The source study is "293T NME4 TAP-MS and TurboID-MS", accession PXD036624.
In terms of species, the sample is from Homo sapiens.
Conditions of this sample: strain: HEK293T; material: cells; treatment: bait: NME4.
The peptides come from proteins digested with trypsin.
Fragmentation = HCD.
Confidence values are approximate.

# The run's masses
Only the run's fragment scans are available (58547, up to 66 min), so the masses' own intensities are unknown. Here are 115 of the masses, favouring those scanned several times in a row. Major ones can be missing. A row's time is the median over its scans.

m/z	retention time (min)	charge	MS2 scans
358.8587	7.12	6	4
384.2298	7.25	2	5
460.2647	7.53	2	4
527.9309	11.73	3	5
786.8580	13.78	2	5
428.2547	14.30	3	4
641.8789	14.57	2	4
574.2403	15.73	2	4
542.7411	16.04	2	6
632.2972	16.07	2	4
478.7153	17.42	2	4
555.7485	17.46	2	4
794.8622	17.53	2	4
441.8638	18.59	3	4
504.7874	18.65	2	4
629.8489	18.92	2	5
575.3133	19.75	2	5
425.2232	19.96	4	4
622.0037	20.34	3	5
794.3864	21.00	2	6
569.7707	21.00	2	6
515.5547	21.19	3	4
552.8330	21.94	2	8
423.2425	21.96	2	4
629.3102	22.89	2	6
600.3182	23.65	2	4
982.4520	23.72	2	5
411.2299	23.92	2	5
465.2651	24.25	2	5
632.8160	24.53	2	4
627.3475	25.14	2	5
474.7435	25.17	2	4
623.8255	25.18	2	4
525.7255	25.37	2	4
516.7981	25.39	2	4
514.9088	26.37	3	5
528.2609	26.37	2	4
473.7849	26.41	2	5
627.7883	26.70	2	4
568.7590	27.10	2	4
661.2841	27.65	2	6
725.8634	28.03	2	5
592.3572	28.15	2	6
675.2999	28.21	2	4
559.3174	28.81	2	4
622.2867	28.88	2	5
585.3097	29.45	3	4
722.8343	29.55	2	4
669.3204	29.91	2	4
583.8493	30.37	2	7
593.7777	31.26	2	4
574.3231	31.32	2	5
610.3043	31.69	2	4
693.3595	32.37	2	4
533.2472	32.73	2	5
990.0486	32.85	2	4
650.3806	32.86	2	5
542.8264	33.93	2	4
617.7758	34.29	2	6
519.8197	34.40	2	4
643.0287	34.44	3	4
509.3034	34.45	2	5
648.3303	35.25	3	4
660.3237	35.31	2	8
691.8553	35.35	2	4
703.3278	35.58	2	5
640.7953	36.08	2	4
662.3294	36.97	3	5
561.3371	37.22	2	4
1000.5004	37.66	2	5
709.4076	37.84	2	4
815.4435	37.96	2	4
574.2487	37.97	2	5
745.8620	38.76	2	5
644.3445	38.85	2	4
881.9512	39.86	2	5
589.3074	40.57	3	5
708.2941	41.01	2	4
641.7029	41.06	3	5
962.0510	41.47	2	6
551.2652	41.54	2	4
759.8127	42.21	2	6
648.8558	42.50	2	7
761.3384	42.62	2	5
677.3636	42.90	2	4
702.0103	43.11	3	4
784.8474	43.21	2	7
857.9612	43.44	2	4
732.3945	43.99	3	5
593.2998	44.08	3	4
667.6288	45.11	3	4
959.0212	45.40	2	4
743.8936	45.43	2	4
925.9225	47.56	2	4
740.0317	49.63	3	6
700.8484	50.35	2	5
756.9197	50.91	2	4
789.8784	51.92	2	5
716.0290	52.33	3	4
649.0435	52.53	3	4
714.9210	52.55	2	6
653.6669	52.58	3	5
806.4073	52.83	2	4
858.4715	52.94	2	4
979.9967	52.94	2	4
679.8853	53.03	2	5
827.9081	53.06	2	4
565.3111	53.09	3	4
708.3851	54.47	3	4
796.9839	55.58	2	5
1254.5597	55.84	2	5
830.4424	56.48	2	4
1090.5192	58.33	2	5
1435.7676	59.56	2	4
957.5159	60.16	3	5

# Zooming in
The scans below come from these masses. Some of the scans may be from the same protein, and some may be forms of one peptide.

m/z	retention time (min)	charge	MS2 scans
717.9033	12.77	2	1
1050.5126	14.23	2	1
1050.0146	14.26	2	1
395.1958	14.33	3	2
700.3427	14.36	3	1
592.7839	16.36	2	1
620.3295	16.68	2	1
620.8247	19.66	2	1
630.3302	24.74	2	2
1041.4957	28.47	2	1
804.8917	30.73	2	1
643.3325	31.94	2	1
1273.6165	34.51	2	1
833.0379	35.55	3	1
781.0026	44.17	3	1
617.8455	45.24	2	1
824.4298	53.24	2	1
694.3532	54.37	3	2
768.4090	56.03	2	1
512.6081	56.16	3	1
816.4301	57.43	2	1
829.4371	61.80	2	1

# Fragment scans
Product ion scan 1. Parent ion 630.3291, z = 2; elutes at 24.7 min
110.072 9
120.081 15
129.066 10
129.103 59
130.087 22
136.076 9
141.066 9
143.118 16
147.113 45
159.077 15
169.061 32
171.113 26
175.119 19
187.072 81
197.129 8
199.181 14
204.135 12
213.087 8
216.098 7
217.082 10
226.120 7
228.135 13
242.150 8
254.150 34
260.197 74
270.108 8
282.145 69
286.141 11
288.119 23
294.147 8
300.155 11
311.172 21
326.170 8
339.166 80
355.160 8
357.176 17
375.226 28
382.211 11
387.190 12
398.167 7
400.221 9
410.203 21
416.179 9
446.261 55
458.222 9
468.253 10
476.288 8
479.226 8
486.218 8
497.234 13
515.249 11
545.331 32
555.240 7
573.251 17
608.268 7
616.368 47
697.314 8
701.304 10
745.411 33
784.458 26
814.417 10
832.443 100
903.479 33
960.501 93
Sequences that fit:
1) EGLGASEAVADIK - 0.99
Fragment matches: internal GA at 129.066; y1-H2O at 129.103; y1-NH3 at 130.087; internal GL-CO at 143.118; y1 at 147.113; a2 at 159.077; b2-H2O at 169.061; internal GL at 171.113; b2 at 187.072; internal GAS at 216.098; internal SE at 217.082; internal GLG at 228.135; internal LGA at 242.150; y2 at 260.197; internal ASE-H2O at 270.108; b3-H2O at 282.145; internal VAD at 286.141; internal ASE at 288.119; b3 at 300.155; b4-H2O at 339.166; b4 at 357.176; y3 at 375.226; internal SEAV at 387.190; b5-H2O at 410.203; y4 at 446.261; b6-H2O at 497.234; b6 at 515.249; y5 at 545.331; y6 at 616.368; b8-H2O at 697.314; y7 at 745.411; y8 at 832.443; y9 at 903.479; y10 at 960.501

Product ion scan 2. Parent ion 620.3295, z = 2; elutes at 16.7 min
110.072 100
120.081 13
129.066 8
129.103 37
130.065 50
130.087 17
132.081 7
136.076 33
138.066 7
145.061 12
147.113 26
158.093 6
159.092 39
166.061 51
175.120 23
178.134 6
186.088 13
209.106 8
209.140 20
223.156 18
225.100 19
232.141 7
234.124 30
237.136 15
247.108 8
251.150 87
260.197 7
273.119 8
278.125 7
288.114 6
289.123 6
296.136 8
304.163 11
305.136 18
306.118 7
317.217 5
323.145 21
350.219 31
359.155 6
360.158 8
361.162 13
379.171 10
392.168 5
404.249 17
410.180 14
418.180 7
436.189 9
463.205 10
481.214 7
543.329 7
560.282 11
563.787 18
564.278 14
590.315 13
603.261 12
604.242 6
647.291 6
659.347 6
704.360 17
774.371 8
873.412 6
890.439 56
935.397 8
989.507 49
Sequences that fit:
1) IHVWNGESGIK - 0.99
Fragment matches: imm. H at 110.072; y1-H2O at 129.103; y1-NH3 at 130.087; internal SG at 145.061; y1 at 147.113; imm. W at 159.092; internal HV-CO at 209.140; a2 at 223.156; internal HV at 237.136; b2 at 251.150; y2 at 260.197; y3 at 317.217; b3 at 350.219; y4 at 404.249; y10^2 at 563.787; y6 at 590.315; y7 at 704.360; y8-NH3 at 873.412; y8 at 890.439; y9 at 989.507

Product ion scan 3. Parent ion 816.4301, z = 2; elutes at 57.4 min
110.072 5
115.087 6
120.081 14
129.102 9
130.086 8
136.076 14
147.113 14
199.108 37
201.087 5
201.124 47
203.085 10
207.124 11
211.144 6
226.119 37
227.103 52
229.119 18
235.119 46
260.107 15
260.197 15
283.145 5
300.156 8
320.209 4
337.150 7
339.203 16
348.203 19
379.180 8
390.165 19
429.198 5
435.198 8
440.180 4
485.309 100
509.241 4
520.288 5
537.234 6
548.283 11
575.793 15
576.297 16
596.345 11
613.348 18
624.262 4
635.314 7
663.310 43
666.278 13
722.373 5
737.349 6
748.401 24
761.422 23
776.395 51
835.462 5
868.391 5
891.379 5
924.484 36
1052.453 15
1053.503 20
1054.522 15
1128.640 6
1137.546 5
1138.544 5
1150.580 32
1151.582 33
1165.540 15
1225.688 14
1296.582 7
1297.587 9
Sequences that fit:
1) MAGFPPLVAEDIMLK - 0.90
Fragment matches: imm. F at 120.081; y1-H2O at 129.102; y1-NH3 at 130.086; y1 at 147.113; b2 at 203.085; b3 at 260.107; y2 at 260.197; y11^2 at 613.348; y10 at 1128.640; y11 at 1225.688

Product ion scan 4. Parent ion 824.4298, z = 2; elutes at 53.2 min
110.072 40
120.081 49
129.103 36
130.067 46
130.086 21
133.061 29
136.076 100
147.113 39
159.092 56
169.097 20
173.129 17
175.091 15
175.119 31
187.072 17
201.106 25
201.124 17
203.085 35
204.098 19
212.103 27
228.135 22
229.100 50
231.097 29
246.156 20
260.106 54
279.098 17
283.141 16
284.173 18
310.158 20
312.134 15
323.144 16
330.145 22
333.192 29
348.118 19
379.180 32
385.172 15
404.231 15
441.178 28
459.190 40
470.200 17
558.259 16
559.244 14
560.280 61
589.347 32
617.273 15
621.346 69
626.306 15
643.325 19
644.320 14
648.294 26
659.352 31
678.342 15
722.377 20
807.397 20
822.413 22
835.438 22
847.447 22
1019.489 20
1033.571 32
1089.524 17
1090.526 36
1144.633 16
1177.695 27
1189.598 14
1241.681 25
Against scan 3, the neutral mass is about 16.00 Da heavier. Recurring here: that scan's b2, b3 and y1. Shifted by that mass, divided by the ion's charge: that scan's y10 to 1144.633, y11 to 1241.681, y11^2 to 621.346.
Sequences that fit:
1) MAGFPPLVAEDIM[+15.9949]LK - 0.90
Fragment matches: imm. F at 120.081; y1-H2O at 129.103; y1-NH3 at 130.086; y1 at 147.113; a2 at 175.091; b2 at 203.085; b3 at 260.106; y11-CH4SO^2 at 589.347; y11^2 at 621.346; y10 at 1144.633; y11 at 1241.681

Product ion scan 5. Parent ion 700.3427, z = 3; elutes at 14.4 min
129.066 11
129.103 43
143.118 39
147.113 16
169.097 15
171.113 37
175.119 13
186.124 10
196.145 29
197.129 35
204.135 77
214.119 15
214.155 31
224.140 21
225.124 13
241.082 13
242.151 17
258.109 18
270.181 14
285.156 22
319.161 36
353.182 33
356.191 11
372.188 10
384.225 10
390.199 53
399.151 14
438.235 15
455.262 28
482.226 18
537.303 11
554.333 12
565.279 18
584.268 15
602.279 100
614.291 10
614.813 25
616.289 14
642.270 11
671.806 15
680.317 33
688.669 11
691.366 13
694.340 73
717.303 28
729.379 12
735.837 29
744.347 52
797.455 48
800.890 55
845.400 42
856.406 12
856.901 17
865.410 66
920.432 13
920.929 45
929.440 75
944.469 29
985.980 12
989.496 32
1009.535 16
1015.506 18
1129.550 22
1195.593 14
Sequences that fit:
1) QLQELQQQQEEEERQR - 0.99
Fragment matches: y1 at 175.119; a2 at 214.155; b2-H2O at 224.140; b2-NH3 at 225.124; b2 at 242.151; b3-NH3 at 353.182; b4-NH3 at 482.226; y9^2 at 616.289; y10-NH3^2 at 671.806; y10^2 at 680.317; p-H2O^3 at 694.340; y11-NH3^2 at 735.837; y11^2 at 744.347; y12^2 at 800.890; y13-H2O^2 at 856.406; y13-NH3^2 at 856.901; y13^2 at 865.410; y14-H2O^2 at 920.432; y14-NH3^2 at 920.929; y14^2 at 929.440; y15^2 at 985.980

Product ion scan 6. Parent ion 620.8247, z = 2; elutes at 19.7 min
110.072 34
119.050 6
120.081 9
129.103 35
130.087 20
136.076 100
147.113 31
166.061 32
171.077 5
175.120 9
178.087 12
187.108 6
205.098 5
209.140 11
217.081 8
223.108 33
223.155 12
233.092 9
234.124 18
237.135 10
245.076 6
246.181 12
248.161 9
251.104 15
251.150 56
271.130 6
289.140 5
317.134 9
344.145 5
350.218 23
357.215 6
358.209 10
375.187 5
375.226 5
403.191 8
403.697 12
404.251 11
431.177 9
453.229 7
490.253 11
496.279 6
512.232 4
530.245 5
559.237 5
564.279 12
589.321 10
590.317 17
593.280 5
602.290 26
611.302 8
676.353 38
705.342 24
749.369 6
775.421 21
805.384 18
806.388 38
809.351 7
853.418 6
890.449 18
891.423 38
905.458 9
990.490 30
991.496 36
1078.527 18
Against scan 2, the neutral mass is about 0.99 Da heavier. The peaks in common include that scan's b2, b3, y1, y4 and y6. Moved by the same mass, divided by the ion's charge: scan 2's y7 to 705.342, y8 to 891.423, y9 to 990.490, y10^2 to 564.279.
Sequences that fit:
1) IHVWN[+0.9840]GESGIK - 0.90
Fragment matches: imm. H at 110.072; y1-H2O at 129.103; y1-NH3 at 130.087; y1 at 147.113; a2 at 223.155; b2 at 251.150; b3 at 350.218; y4 at 404.251; y10^2 at 564.279; y6 at 590.317; y7 at 705.342; y8 at 891.423; y9 at 990.490; y9 13C at 991.496

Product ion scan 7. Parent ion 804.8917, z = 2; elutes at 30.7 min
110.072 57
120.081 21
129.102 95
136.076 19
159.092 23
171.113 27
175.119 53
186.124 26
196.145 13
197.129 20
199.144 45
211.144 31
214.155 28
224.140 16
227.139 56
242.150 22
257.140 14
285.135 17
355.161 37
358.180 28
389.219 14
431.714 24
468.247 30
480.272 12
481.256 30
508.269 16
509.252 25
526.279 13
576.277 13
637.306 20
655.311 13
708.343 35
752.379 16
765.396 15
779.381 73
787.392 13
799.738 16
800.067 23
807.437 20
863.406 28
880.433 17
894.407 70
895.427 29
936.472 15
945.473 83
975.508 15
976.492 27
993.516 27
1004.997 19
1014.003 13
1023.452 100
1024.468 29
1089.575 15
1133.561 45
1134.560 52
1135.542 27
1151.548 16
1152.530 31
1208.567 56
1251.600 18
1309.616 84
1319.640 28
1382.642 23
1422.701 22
Sequences that fit:
1) [+26.0157]-TVMVQEGNVESAYR - 0.35
Fragment matches: imm. Y at 136.076; y1 at 175.119; a2 at 199.144; b2 at 227.139; b3 at 358.180; y8 at 895.427; y9 at 1024.468; y10 at 1152.530; y11 at 1251.600; y12 at 1382.642

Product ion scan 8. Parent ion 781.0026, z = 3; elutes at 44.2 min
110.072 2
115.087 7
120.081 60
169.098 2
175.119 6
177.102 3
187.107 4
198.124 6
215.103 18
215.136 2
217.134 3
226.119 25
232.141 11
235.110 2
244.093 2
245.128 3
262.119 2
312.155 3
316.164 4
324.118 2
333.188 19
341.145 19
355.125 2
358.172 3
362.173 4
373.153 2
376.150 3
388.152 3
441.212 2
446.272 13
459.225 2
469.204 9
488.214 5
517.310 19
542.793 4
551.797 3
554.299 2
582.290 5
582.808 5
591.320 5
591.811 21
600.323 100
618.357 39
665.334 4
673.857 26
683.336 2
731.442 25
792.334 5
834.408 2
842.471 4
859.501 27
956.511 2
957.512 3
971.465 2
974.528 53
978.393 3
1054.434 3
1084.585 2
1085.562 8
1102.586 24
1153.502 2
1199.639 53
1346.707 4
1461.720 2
Sequences that fit:
1) ELPYDPVDTEGFGEGGDMQER - 0.60
Fragment matches: imm. F at 120.081; y1 at 175.119; a2 at 215.136; y7-NH3^2 at 388.152; y7 at 792.334; y9 at 978.393
Looks chimeric with: VDFPQDQLTALTGR (2+, m/z 780.90): b2 at 215.103; y2 at 232.141; y3 at 333.188; b3 at 362.173; y4 at 446.272; b4 at 459.225; y5 at 517.310; y6 at 618.357; y7 at 731.442; y8 at 859.501; y9 at 974.528; y10 at 1102.586; y11 at 1199.639; y12 at 1346.707

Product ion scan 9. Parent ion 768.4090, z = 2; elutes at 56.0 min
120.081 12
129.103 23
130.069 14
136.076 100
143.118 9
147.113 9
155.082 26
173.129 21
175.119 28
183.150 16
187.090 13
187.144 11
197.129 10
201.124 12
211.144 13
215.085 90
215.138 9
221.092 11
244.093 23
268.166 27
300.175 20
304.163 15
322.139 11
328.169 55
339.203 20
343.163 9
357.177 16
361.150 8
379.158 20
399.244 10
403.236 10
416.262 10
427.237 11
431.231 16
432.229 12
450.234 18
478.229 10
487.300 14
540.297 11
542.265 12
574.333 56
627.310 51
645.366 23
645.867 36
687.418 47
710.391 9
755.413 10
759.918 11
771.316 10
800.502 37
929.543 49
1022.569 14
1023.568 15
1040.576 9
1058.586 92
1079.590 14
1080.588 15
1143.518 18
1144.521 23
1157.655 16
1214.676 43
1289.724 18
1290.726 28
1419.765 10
Sequences that fit:
1) TGYGVEELISALQR - 0.99
Fragment matches: imm. Y at 136.076; y1 at 175.119; b3 at 322.139; b4-H2O at 361.150; b4 at 379.158; y3 at 416.262; a5 at 450.234; b5 at 478.229; y4 at 487.300; y5 at 574.333; y6 at 687.418; y7 at 800.502; y8 at 929.543; y9-H2O at 1040.576; y9 at 1058.586; y10 at 1157.655; y11 at 1214.676

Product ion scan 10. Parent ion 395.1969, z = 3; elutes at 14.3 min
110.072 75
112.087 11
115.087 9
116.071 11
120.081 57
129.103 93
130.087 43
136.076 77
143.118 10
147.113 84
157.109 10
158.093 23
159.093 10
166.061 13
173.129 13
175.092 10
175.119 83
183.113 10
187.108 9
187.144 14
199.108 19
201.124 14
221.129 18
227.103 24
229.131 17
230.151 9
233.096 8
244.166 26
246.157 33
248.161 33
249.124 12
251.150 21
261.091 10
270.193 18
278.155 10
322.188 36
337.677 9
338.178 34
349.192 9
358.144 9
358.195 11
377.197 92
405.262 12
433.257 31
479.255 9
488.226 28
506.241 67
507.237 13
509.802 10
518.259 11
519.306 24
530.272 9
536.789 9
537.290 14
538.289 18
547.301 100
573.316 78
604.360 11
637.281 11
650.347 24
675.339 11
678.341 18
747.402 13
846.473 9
Sequences that fit:
1) RIYNMEMAR - 0.99
Fragment matches: imm. R-NH3 at 112.087; imm. Y at 136.076; y1-H2O at 157.109; y1-NH3 at 158.093; y1 at 175.119; y2-NH3 at 229.131; y2 at 246.157; b2 at 270.193; y3 at 377.197; a3 at 405.262; b3 at 433.257; y4-H2O at 488.226; y4 at 506.241; a4 at 519.306; b4-NH3 at 530.272; b4 at 547.301; y5 at 637.281; a5 at 650.347; b5 at 678.341

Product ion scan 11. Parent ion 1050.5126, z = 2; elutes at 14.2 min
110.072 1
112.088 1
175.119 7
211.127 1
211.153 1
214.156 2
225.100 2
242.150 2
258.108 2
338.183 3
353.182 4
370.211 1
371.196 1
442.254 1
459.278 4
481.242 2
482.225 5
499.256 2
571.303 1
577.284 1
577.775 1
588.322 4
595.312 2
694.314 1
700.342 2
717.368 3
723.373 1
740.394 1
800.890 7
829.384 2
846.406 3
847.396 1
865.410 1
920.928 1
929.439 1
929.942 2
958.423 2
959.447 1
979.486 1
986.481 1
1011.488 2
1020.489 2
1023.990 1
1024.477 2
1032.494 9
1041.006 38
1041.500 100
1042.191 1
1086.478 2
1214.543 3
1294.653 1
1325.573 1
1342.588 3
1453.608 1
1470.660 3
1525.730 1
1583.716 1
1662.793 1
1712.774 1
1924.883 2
Sequences that fit:
1) QLQELQQQQEEEERQR at M+1 - 0.99
Fragment matches: imm. R-NH3 at 112.088; y1 at 175.119; a2 at 214.156; b2 at 242.150; internal QE at 258.108; b3-NH3 at 353.182; b3 at 370.211; y3-NH3 at 442.254; y3 at 459.278; b4-H2O at 481.242; b4-NH3 at 482.225; b4 at 499.256; y4 at 588.322; b5-NH3 at 595.312; y5-NH3 at 700.342; y5 at 717.368; b6-NH3 at 723.373; b6 at 740.394; y12^2 at 800.890; y6-NH3 at 829.384; y6 at 846.406; y13^2 at 865.410; y14-NH3^2 at 920.928; y14^2 at 929.439; y14^2 13C at 929.942; y7-NH3 at 958.423; b8-NH3 at 979.486; p-H2O^2 at 1041.006; p-NH3^2 at 1041.500; y8-NH3 at 1086.478; y9-NH3 at 1214.543; y10-NH3 at 1342.588; y11-NH3 at 1470.660; y13-NH3 at 1712.774

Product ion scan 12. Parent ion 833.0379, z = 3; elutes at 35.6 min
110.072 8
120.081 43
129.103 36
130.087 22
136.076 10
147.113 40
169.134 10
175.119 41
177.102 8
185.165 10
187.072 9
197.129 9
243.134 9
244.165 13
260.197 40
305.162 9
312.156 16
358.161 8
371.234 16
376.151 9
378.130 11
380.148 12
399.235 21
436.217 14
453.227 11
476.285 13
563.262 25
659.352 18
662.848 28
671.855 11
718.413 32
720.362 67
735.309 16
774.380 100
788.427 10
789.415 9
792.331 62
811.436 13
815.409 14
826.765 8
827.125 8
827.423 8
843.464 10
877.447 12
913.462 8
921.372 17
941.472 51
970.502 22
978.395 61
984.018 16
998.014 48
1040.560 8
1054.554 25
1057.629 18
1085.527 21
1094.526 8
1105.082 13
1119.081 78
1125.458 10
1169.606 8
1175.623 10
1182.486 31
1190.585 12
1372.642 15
Sequences that fit:
1) RELPYDPVDTEGFGEGGDMQER - 0.99
Fragment matches: imm. F at 120.081; imm. Y at 136.076; y1 at 175.119; internal DPV at 312.156; internal PYD at 376.151; b3 at 399.235; b7^2 at 436.217; y4 at 563.262; b5 at 659.352; y6 at 735.309; b6 at 774.380; y7 at 792.331; y8 at 921.372; b8 at 970.502; y9 at 978.395; b9 at 1085.527; y10 at 1125.458; y11 at 1182.486; b12 at 1372.642

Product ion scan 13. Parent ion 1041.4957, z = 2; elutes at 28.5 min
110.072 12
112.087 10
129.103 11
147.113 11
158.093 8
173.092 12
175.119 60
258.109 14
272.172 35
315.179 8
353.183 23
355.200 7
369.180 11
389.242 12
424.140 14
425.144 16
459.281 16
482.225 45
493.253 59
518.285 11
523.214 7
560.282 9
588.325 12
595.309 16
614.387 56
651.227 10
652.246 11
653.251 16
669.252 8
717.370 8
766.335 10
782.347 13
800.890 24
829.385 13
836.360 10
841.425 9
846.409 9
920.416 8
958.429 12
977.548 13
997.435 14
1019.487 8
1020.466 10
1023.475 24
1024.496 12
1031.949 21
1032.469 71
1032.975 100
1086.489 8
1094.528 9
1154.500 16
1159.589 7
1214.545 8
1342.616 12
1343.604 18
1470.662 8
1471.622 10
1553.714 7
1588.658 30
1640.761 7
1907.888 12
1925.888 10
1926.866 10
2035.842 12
Sequences that fit:
1) [-17.0265]-QLQELQQQQEEEERQR - 0.99
Fragment matches: imm. R-NH3 at 112.087; y1-NH3 at 158.093; y1 at 175.119; b3 at 353.183; y3 at 459.281; b4 at 482.225; y4 at 588.325; b5 at 595.309; y5 at 717.370; y12^2 at 800.890; y6-NH3 at 829.385; y6 at 846.409; y7-NH3 at 958.429; p-NH3^2 at 1032.975; y8-NH3 at 1086.489; y9-NH3 at 1214.545; y10-NH3 at 1342.616; y11-NH3 at 1470.662; b15 at 1907.888

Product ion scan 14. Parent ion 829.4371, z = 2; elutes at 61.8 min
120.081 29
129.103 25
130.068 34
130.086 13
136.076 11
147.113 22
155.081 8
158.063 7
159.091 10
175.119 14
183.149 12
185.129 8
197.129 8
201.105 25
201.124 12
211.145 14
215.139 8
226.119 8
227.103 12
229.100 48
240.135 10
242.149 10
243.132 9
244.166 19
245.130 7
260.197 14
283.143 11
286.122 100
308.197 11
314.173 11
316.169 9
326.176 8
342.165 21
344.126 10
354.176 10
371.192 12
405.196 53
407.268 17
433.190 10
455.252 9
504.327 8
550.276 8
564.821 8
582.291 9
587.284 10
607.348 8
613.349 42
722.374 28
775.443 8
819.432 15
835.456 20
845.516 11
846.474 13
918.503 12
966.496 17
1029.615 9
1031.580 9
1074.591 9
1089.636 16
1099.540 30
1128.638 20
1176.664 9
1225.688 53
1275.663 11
Compared with scan 3, this peptide measures about 26.01 Da heavier. The peaks in common include that scan's y1, y2, y10, y11 and y11^2. Shifted by that mass: that scan's b2 to 229.100, b3 to 286.122.
Sequences that fit:
1) [+26.0157]-MAGFPPLVAEDIMLK - 0.85
Fragment matches: imm. F at 120.081; y1-H2O at 129.103; a1 at 130.068; y1-NH3 at 130.086; y1 at 147.113; b1 at 158.063; internal PL-CO at 183.149; a2 at 201.105; internal PL at 211.145; b2 at 229.100; internal FP at 245.130; y2 at 260.197; b3 at 286.122; internal PPL at 308.197; a4 at 405.196; internal PPLV at 407.268; b4 at 433.190; y4 at 504.327; y10^2 at 564.821; internal PPLVAE at 607.348; y11^2 at 613.349; b7-H2O at 722.374; y7 at 819.432; y8 at 918.503; y9 at 1031.580; y10 at 1128.638; y11 at 1225.688

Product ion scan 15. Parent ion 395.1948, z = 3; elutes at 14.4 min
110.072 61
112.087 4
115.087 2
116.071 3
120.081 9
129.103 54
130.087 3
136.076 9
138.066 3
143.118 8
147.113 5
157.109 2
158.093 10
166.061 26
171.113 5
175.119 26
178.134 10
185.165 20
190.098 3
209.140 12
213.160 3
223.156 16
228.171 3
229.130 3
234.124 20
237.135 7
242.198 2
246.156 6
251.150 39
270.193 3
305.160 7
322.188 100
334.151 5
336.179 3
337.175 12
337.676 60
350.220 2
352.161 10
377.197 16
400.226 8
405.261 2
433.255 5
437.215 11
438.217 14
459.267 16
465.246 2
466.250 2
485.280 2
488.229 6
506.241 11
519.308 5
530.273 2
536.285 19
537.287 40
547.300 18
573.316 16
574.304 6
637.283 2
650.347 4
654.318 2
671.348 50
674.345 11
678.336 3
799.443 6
The same precursor as scan 10 and at about the same time. Shared peaks include scan 10's b3, b4, b5, y1, y2, y3, y4 and y5.
Sequences that fit:
1) RIYNMEMAR - 0.90
Fragment matches: imm. R-NH3 at 112.087; imm. Y at 136.076; y1-H2O at 157.109; y1-NH3 at 158.093; y1 at 175.119; y2-NH3 at 229.130; a2 at 242.198; y2 at 246.156; b2 at 270.193; y3 at 377.197; a3 at 405.261; b3 at 433.255; y4-H2O at 488.229; y4 at 506.241; a4 at 519.308; b4-NH3 at 530.273; b4 at 547.300; y5 at 637.283; a5 at 650.347; b5 at 678.336

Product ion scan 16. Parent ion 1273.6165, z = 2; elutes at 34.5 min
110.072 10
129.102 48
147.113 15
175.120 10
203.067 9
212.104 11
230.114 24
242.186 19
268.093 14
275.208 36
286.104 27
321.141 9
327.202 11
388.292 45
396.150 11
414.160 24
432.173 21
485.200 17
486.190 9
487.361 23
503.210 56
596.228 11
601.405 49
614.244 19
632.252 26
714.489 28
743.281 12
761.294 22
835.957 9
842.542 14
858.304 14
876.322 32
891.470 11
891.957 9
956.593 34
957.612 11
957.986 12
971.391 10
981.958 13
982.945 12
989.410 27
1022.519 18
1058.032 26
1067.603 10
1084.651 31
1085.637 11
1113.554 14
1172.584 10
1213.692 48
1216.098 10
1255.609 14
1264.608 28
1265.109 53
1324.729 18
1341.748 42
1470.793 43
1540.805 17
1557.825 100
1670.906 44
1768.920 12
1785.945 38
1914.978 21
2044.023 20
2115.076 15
Sequences that fit:
1) DSTQAEEDLSEQEQNQLNVLKK - 0.99
Fragment matches: y1-H2O at 129.102; y1 at 147.113; b2 at 203.067; internal TQ-H2O at 212.104; internal TQ at 230.114; internal LK at 242.186; y2 at 275.208; b3-H2O at 286.104; internal LNV at 327.202; y3 at 388.292; b4-H2O at 414.160; b4 at 432.173; b5-H2O at 485.200; y4 at 487.361; b5 at 503.210; y5 at 601.405; b6-H2O at 614.244; b6 at 632.252; y6 at 714.489; b7-H2O at 743.281; b7 at 761.294; y14^2 at 835.957; y7 at 842.542; b8-H2O at 858.304; b8 at 876.322; y8 at 956.593; y16^2 at 957.986; b9-H2O at 971.391; b9 at 989.410; y17^2 at 1022.519; y18^2 at 1058.032; y9 at 1084.651; y19-NH3^2 at 1113.554; y20^2 at 1172.584; y10 at 1213.692; y21^2 at 1216.098; p-H2O^2 at 1264.608; p-NH3^2 at 1265.109; y11-NH3 at 1324.729; y11 at 1341.748; y12 at 1470.793; y13-NH3 at 1540.805; y13 at 1557.825; y14 at 1670.906; y15-NH3 at 1768.920; y15 at 1785.945; y16 at 1914.978; y17 at 2044.023; y18 at 2115.076

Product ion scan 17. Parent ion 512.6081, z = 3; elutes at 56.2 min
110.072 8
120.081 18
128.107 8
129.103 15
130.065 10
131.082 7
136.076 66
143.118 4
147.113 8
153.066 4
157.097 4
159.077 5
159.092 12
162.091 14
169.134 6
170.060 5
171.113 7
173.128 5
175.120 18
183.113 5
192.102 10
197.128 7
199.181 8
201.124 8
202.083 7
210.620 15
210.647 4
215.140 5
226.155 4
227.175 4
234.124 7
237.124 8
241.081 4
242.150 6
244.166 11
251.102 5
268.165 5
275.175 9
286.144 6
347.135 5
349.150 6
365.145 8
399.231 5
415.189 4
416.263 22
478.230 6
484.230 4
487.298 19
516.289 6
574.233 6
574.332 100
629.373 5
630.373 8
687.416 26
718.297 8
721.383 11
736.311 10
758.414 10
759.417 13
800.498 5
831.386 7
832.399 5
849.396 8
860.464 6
Same neutral mass as scan 9, at another charge and at about the same time. The peaks in common include that scan's b5, y1, y3, y4, y5, y6 and y7.
Sequences that fit:
1) TGYGVEELISALQR - 0.99
Fragment matches: internal GV-CO at 129.103; a2 at 131.082; imm. Y at 136.076; internal GV at 157.097; b2 at 159.077; internal IS-CO at 173.128; y1 at 175.120; internal IS-H2O at 183.113; internal LI-CO at 199.181; internal IS at 201.124; internal LI at 227.175; internal LQ at 242.150; y3-NH3 at 399.231; y3 at 416.263; b5 at 478.230; y4 at 487.298; y5 at 574.332; y6 at 687.416; b7-H2O at 718.297; b7 at 736.311; y7 at 800.498; b8-H2O at 831.386; b8 at 849.396

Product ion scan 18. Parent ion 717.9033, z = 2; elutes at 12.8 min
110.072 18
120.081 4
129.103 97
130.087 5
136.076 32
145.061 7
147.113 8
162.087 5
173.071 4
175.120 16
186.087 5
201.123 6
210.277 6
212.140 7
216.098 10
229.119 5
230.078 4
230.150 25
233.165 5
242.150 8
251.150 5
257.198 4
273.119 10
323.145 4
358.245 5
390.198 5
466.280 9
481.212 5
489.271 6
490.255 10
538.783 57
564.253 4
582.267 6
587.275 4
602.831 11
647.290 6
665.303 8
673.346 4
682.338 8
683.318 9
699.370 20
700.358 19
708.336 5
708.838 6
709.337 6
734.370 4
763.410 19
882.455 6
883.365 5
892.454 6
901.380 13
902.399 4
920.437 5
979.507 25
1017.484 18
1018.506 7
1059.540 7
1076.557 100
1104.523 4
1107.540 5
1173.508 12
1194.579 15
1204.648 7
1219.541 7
Sequences that fit:
1) TKKPPSLMYNVR at M+1 - 0.99
Fragment matches: imm. Y at 136.076; y1 at 175.120; internal SL at 201.123; b2-H2O at 212.140; b2 at 230.150; internal KK at 257.198; b3 at 358.245; y8^2 at 490.255; y9^2 at 538.783; y10^2 at 602.831; y5-NH3 at 665.303; y5 at 682.338; y7 at 882.455; y8 at 979.507; y9-NH3 at 1059.540; y9 at 1076.557; y10 at 1204.648

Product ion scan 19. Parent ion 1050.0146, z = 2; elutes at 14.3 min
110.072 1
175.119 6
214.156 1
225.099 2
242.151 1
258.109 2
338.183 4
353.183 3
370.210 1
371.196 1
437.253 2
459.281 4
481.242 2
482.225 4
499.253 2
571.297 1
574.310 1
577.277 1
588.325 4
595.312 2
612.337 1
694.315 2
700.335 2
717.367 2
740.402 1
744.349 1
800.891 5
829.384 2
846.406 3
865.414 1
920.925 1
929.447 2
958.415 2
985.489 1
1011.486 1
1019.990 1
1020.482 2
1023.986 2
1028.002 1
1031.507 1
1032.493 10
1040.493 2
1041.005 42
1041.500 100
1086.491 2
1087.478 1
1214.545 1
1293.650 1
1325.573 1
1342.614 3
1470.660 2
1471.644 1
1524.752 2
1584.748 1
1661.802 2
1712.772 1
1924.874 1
Same neutral mass as scan 5, in a different charge state and at about the same time. Shared peaks include scan 5's b2, y1, y11^2, y12^2, y13^2 and y14^2.
Sequences that fit:
1) QLQELQQQQEEEERQR - 0.99
Fragment matches: y1 at 175.119; a2 at 214.156; b2 at 242.151; internal QE at 258.109; b3-NH3 at 353.183; b3 at 370.210; internal LQE at 371.196; y3 at 459.281; b4-H2O at 481.242; b4-NH3 at 482.225; b4 at 499.253; y4-NH3 at 571.297; y4 at 588.325; b5-NH3 at 595.312; b5 at 612.337; y5-NH3 at 700.335; y5 at 717.367; b6 at 740.402; y11^2 at 744.349; y12^2 at 800.891; y6-NH3 at 829.384; y6 at 846.406; y13^2 at 865.414; y14-NH3^2 at 920.925; y14^2 at 929.447; p-H2O^2 at 1041.005; p-NH3^2 at 1041.500; y8-NH3 at 1086.491; y9-NH3 at 1214.545; y10-NH3 at 1342.614; y11-NH3 at 1470.660

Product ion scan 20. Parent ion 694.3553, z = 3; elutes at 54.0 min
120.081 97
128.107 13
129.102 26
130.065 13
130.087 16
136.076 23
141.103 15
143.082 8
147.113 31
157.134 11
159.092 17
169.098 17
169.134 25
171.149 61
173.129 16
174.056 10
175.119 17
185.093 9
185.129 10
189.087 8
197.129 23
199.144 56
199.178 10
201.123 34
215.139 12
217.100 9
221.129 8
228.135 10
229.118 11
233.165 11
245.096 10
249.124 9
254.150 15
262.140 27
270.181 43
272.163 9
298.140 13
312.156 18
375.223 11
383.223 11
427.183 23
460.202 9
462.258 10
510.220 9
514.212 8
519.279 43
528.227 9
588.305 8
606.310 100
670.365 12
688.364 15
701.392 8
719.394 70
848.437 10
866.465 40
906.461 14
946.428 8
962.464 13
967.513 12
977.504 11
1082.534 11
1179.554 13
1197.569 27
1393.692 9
Sequences that fit:
1) VVALSMSPVDDTFISGSLDK - 0.99
Fragment matches: imm. F at 120.081; y1-H2O at 129.102; y1-NH3 at 130.087; y1 at 147.113; internal AL-CO at 157.134; internal PV-CO at 169.134; a2 at 171.149; internal LS-CO at 173.129; internal SP at 185.093; internal AL at 185.129; internal PV at 197.129; b2 at 199.144; internal LS at 201.123; internal TF-CO at 221.129; internal LD at 229.118; internal TF at 249.124; internal ALS-H2O at 254.150; y2 at 262.140; b3 at 270.181; internal ALS at 272.163; internal PVD at 312.156; y3 at 375.223; internal PVDD at 427.183; y4 at 462.258; y5 at 519.279; internal PVDDT at 528.227; y6-H2O at 588.305; y6 at 606.310; b7-H2O at 670.365; b7 at 688.364; y7-H2O at 701.392; y7 at 719.394; y8 at 866.465; y9 at 967.513; y10 at 1082.534; y11-H2O at 1179.554; y11 at 1197.569; y13 at 1393.692

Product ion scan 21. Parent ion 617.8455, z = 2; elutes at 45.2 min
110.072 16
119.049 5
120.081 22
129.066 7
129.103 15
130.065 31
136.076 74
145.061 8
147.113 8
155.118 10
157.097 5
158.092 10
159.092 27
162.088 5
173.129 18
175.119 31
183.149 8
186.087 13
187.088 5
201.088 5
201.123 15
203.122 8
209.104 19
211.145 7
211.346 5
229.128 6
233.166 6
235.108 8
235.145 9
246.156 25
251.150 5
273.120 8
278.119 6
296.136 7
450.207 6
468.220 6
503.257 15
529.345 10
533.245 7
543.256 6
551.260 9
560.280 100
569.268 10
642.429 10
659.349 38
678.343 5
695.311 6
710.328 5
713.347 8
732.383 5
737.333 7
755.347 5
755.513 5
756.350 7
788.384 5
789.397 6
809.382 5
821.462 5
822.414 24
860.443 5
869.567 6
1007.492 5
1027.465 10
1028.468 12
Sequences that fit:
1) DSYNLLLVAAR - 0.99
Fragment matches: imm. Y at 136.076; y1-NH3 at 158.092; y1 at 175.119; y2-NH3 at 229.128; y2 at 246.156; y5 at 529.345; y6 at 642.429; y7 at 755.513

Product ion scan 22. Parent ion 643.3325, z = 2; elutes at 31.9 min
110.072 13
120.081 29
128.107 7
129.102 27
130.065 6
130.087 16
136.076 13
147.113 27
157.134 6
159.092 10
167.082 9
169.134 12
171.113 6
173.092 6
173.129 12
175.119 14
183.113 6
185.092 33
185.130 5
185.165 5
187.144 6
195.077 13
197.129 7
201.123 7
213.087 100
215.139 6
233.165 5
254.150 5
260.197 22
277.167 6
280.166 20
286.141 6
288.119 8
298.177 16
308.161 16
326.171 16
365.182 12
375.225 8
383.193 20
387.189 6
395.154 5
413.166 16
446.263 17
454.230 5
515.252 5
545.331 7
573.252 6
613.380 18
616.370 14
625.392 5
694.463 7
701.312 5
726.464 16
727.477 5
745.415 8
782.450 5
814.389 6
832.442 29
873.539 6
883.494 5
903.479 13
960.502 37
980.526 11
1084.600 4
Compared with scan 1, this peptide measures about 26.01 Da heavier. The peaks in common include scan 1's y3, y4, y5, y6, y7, y8, y9 and y10. Shifted by that mass: scan 1's b3 to 326.171, b4 to 383.193.
Sequences that fit:
1) [+26.0157]-EGLGASEAVADIK - 0.80
Fragment matches: y1-H2O at 129.102; y1-NH3 at 130.087; y1 at 147.113; internal GL at 171.113; a2 at 185.092; b2-H2O at 195.077; b2 at 213.087; y2 at 260.197; internal VAD at 286.141; internal ASE at 288.119; a3 at 298.177; b3-H2O at 308.161; b3 at 326.171; b4-H2O at 365.182; y3 at 375.225; b4 at 383.193; internal SEAV at 387.189; y4 at 446.263; b5 at 454.230; y5 at 545.331; y6 at 616.370; y7 at 745.415; y8 at 832.442; y9 at 903.479; y10 at 960.502

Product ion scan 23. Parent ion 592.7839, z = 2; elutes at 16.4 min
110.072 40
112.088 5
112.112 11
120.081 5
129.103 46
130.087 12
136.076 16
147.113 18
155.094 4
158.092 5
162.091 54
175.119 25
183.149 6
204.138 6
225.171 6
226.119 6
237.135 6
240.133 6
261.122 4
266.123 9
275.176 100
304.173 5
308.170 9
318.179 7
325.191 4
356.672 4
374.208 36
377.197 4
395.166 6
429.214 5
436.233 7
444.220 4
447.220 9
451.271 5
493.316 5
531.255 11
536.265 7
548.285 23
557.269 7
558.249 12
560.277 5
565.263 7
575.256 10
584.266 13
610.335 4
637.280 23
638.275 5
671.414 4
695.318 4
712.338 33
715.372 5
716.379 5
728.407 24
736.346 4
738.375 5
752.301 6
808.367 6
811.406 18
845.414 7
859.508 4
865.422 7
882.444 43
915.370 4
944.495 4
Against scan 10, the neutral mass is about 0.98 Da heavier. Shared peaks include scan 10's y1, y3 and y5. Shifted by that mass: scan 10's b4 to 548.285.
Sequences that fit:
1) RIYN[+0.9840]MEMAR - 0.99
Fragment matches: imm. R-NH3 at 112.088; imm. Y at 136.076; y1-NH3 at 158.092; y1 at 175.119; y3 at 377.197; b4-NH3 at 531.255; b4 at 548.285; p-NH3^2 at 584.266; y5 at 637.280; y6 at 752.301; b6 at 808.367; y7 at 915.370

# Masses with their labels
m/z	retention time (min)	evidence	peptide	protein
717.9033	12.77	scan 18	TKKPPSLMYNVR at M+1	NOA1
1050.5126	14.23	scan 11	QLQELQQQQEEEERQR at M+1	NOA1
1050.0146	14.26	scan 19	QLQELQQQQEEEERQR	NOA1
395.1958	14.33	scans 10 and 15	RIYNMEMAR	MRPS21
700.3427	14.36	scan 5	QLQELQQQQEEEERQR	NOA1
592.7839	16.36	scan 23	RIYN[+0.9840]MEMAR	MRPS21
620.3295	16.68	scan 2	IHVWNGESGIK	WDR82
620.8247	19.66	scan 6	IHVWN[+0.9840]GESGIK	WDR82
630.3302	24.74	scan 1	EGLGASEAVADIK	NOA1
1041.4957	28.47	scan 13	[-17.0265]-QLQELQQQQEEEERQR	NOA1
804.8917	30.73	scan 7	[+26.0157]-TVMVQEGNVESAYR (only a guess)	MRPS21, if the peptide is right
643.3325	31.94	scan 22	[+26.0157]-EGLGASEAVADIK (uncertain)	NOA1, if the peptide is right
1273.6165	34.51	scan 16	DSTQAEEDLSEQEQNQLNVLKK	NOA1
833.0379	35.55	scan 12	RELPYDPVDTEGFGEGGDMQER	NOA1
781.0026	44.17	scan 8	ELPYDPVDTEGFGEGGDMQER (uncertain)	NOA1, if the peptide is right
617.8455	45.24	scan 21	DSYNLLLVAAR	PTCD1
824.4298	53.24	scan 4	MAGFPPLVAEDIM[+15.9949]LK	NOA1
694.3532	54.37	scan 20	VVALSMSPVDDTFISGSLDK	WDR82
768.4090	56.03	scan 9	TGYGVEELISALQR	NOA1
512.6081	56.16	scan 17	TGYGVEELISALQR	NOA1
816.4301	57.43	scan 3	MAGFPPLVAEDIMLK	NOA1
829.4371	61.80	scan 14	[+26.0157]-MAGFPPLVAEDIMLK	NOA1

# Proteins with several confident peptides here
- Scans 1, 3, 4, 5, 9, 11, 12, 13, 14, 16, 17, 18 and 19: 7 peptides of Nitric oxide-associated protein 1 (NOA1, Q8NC60). These scans cover residues 50-71, 90-105, 320-333, 410-431, 597-624 and 679-690 of its 698 residues. Scans 8 and 22 may belong here too.
- Scans 2, 6 and 20: 2 peptides of WD repeat-containing protein 82 (WDR82, Q6UXN9). These scans cover residues 110-129 and 263-273 of its 313 residues.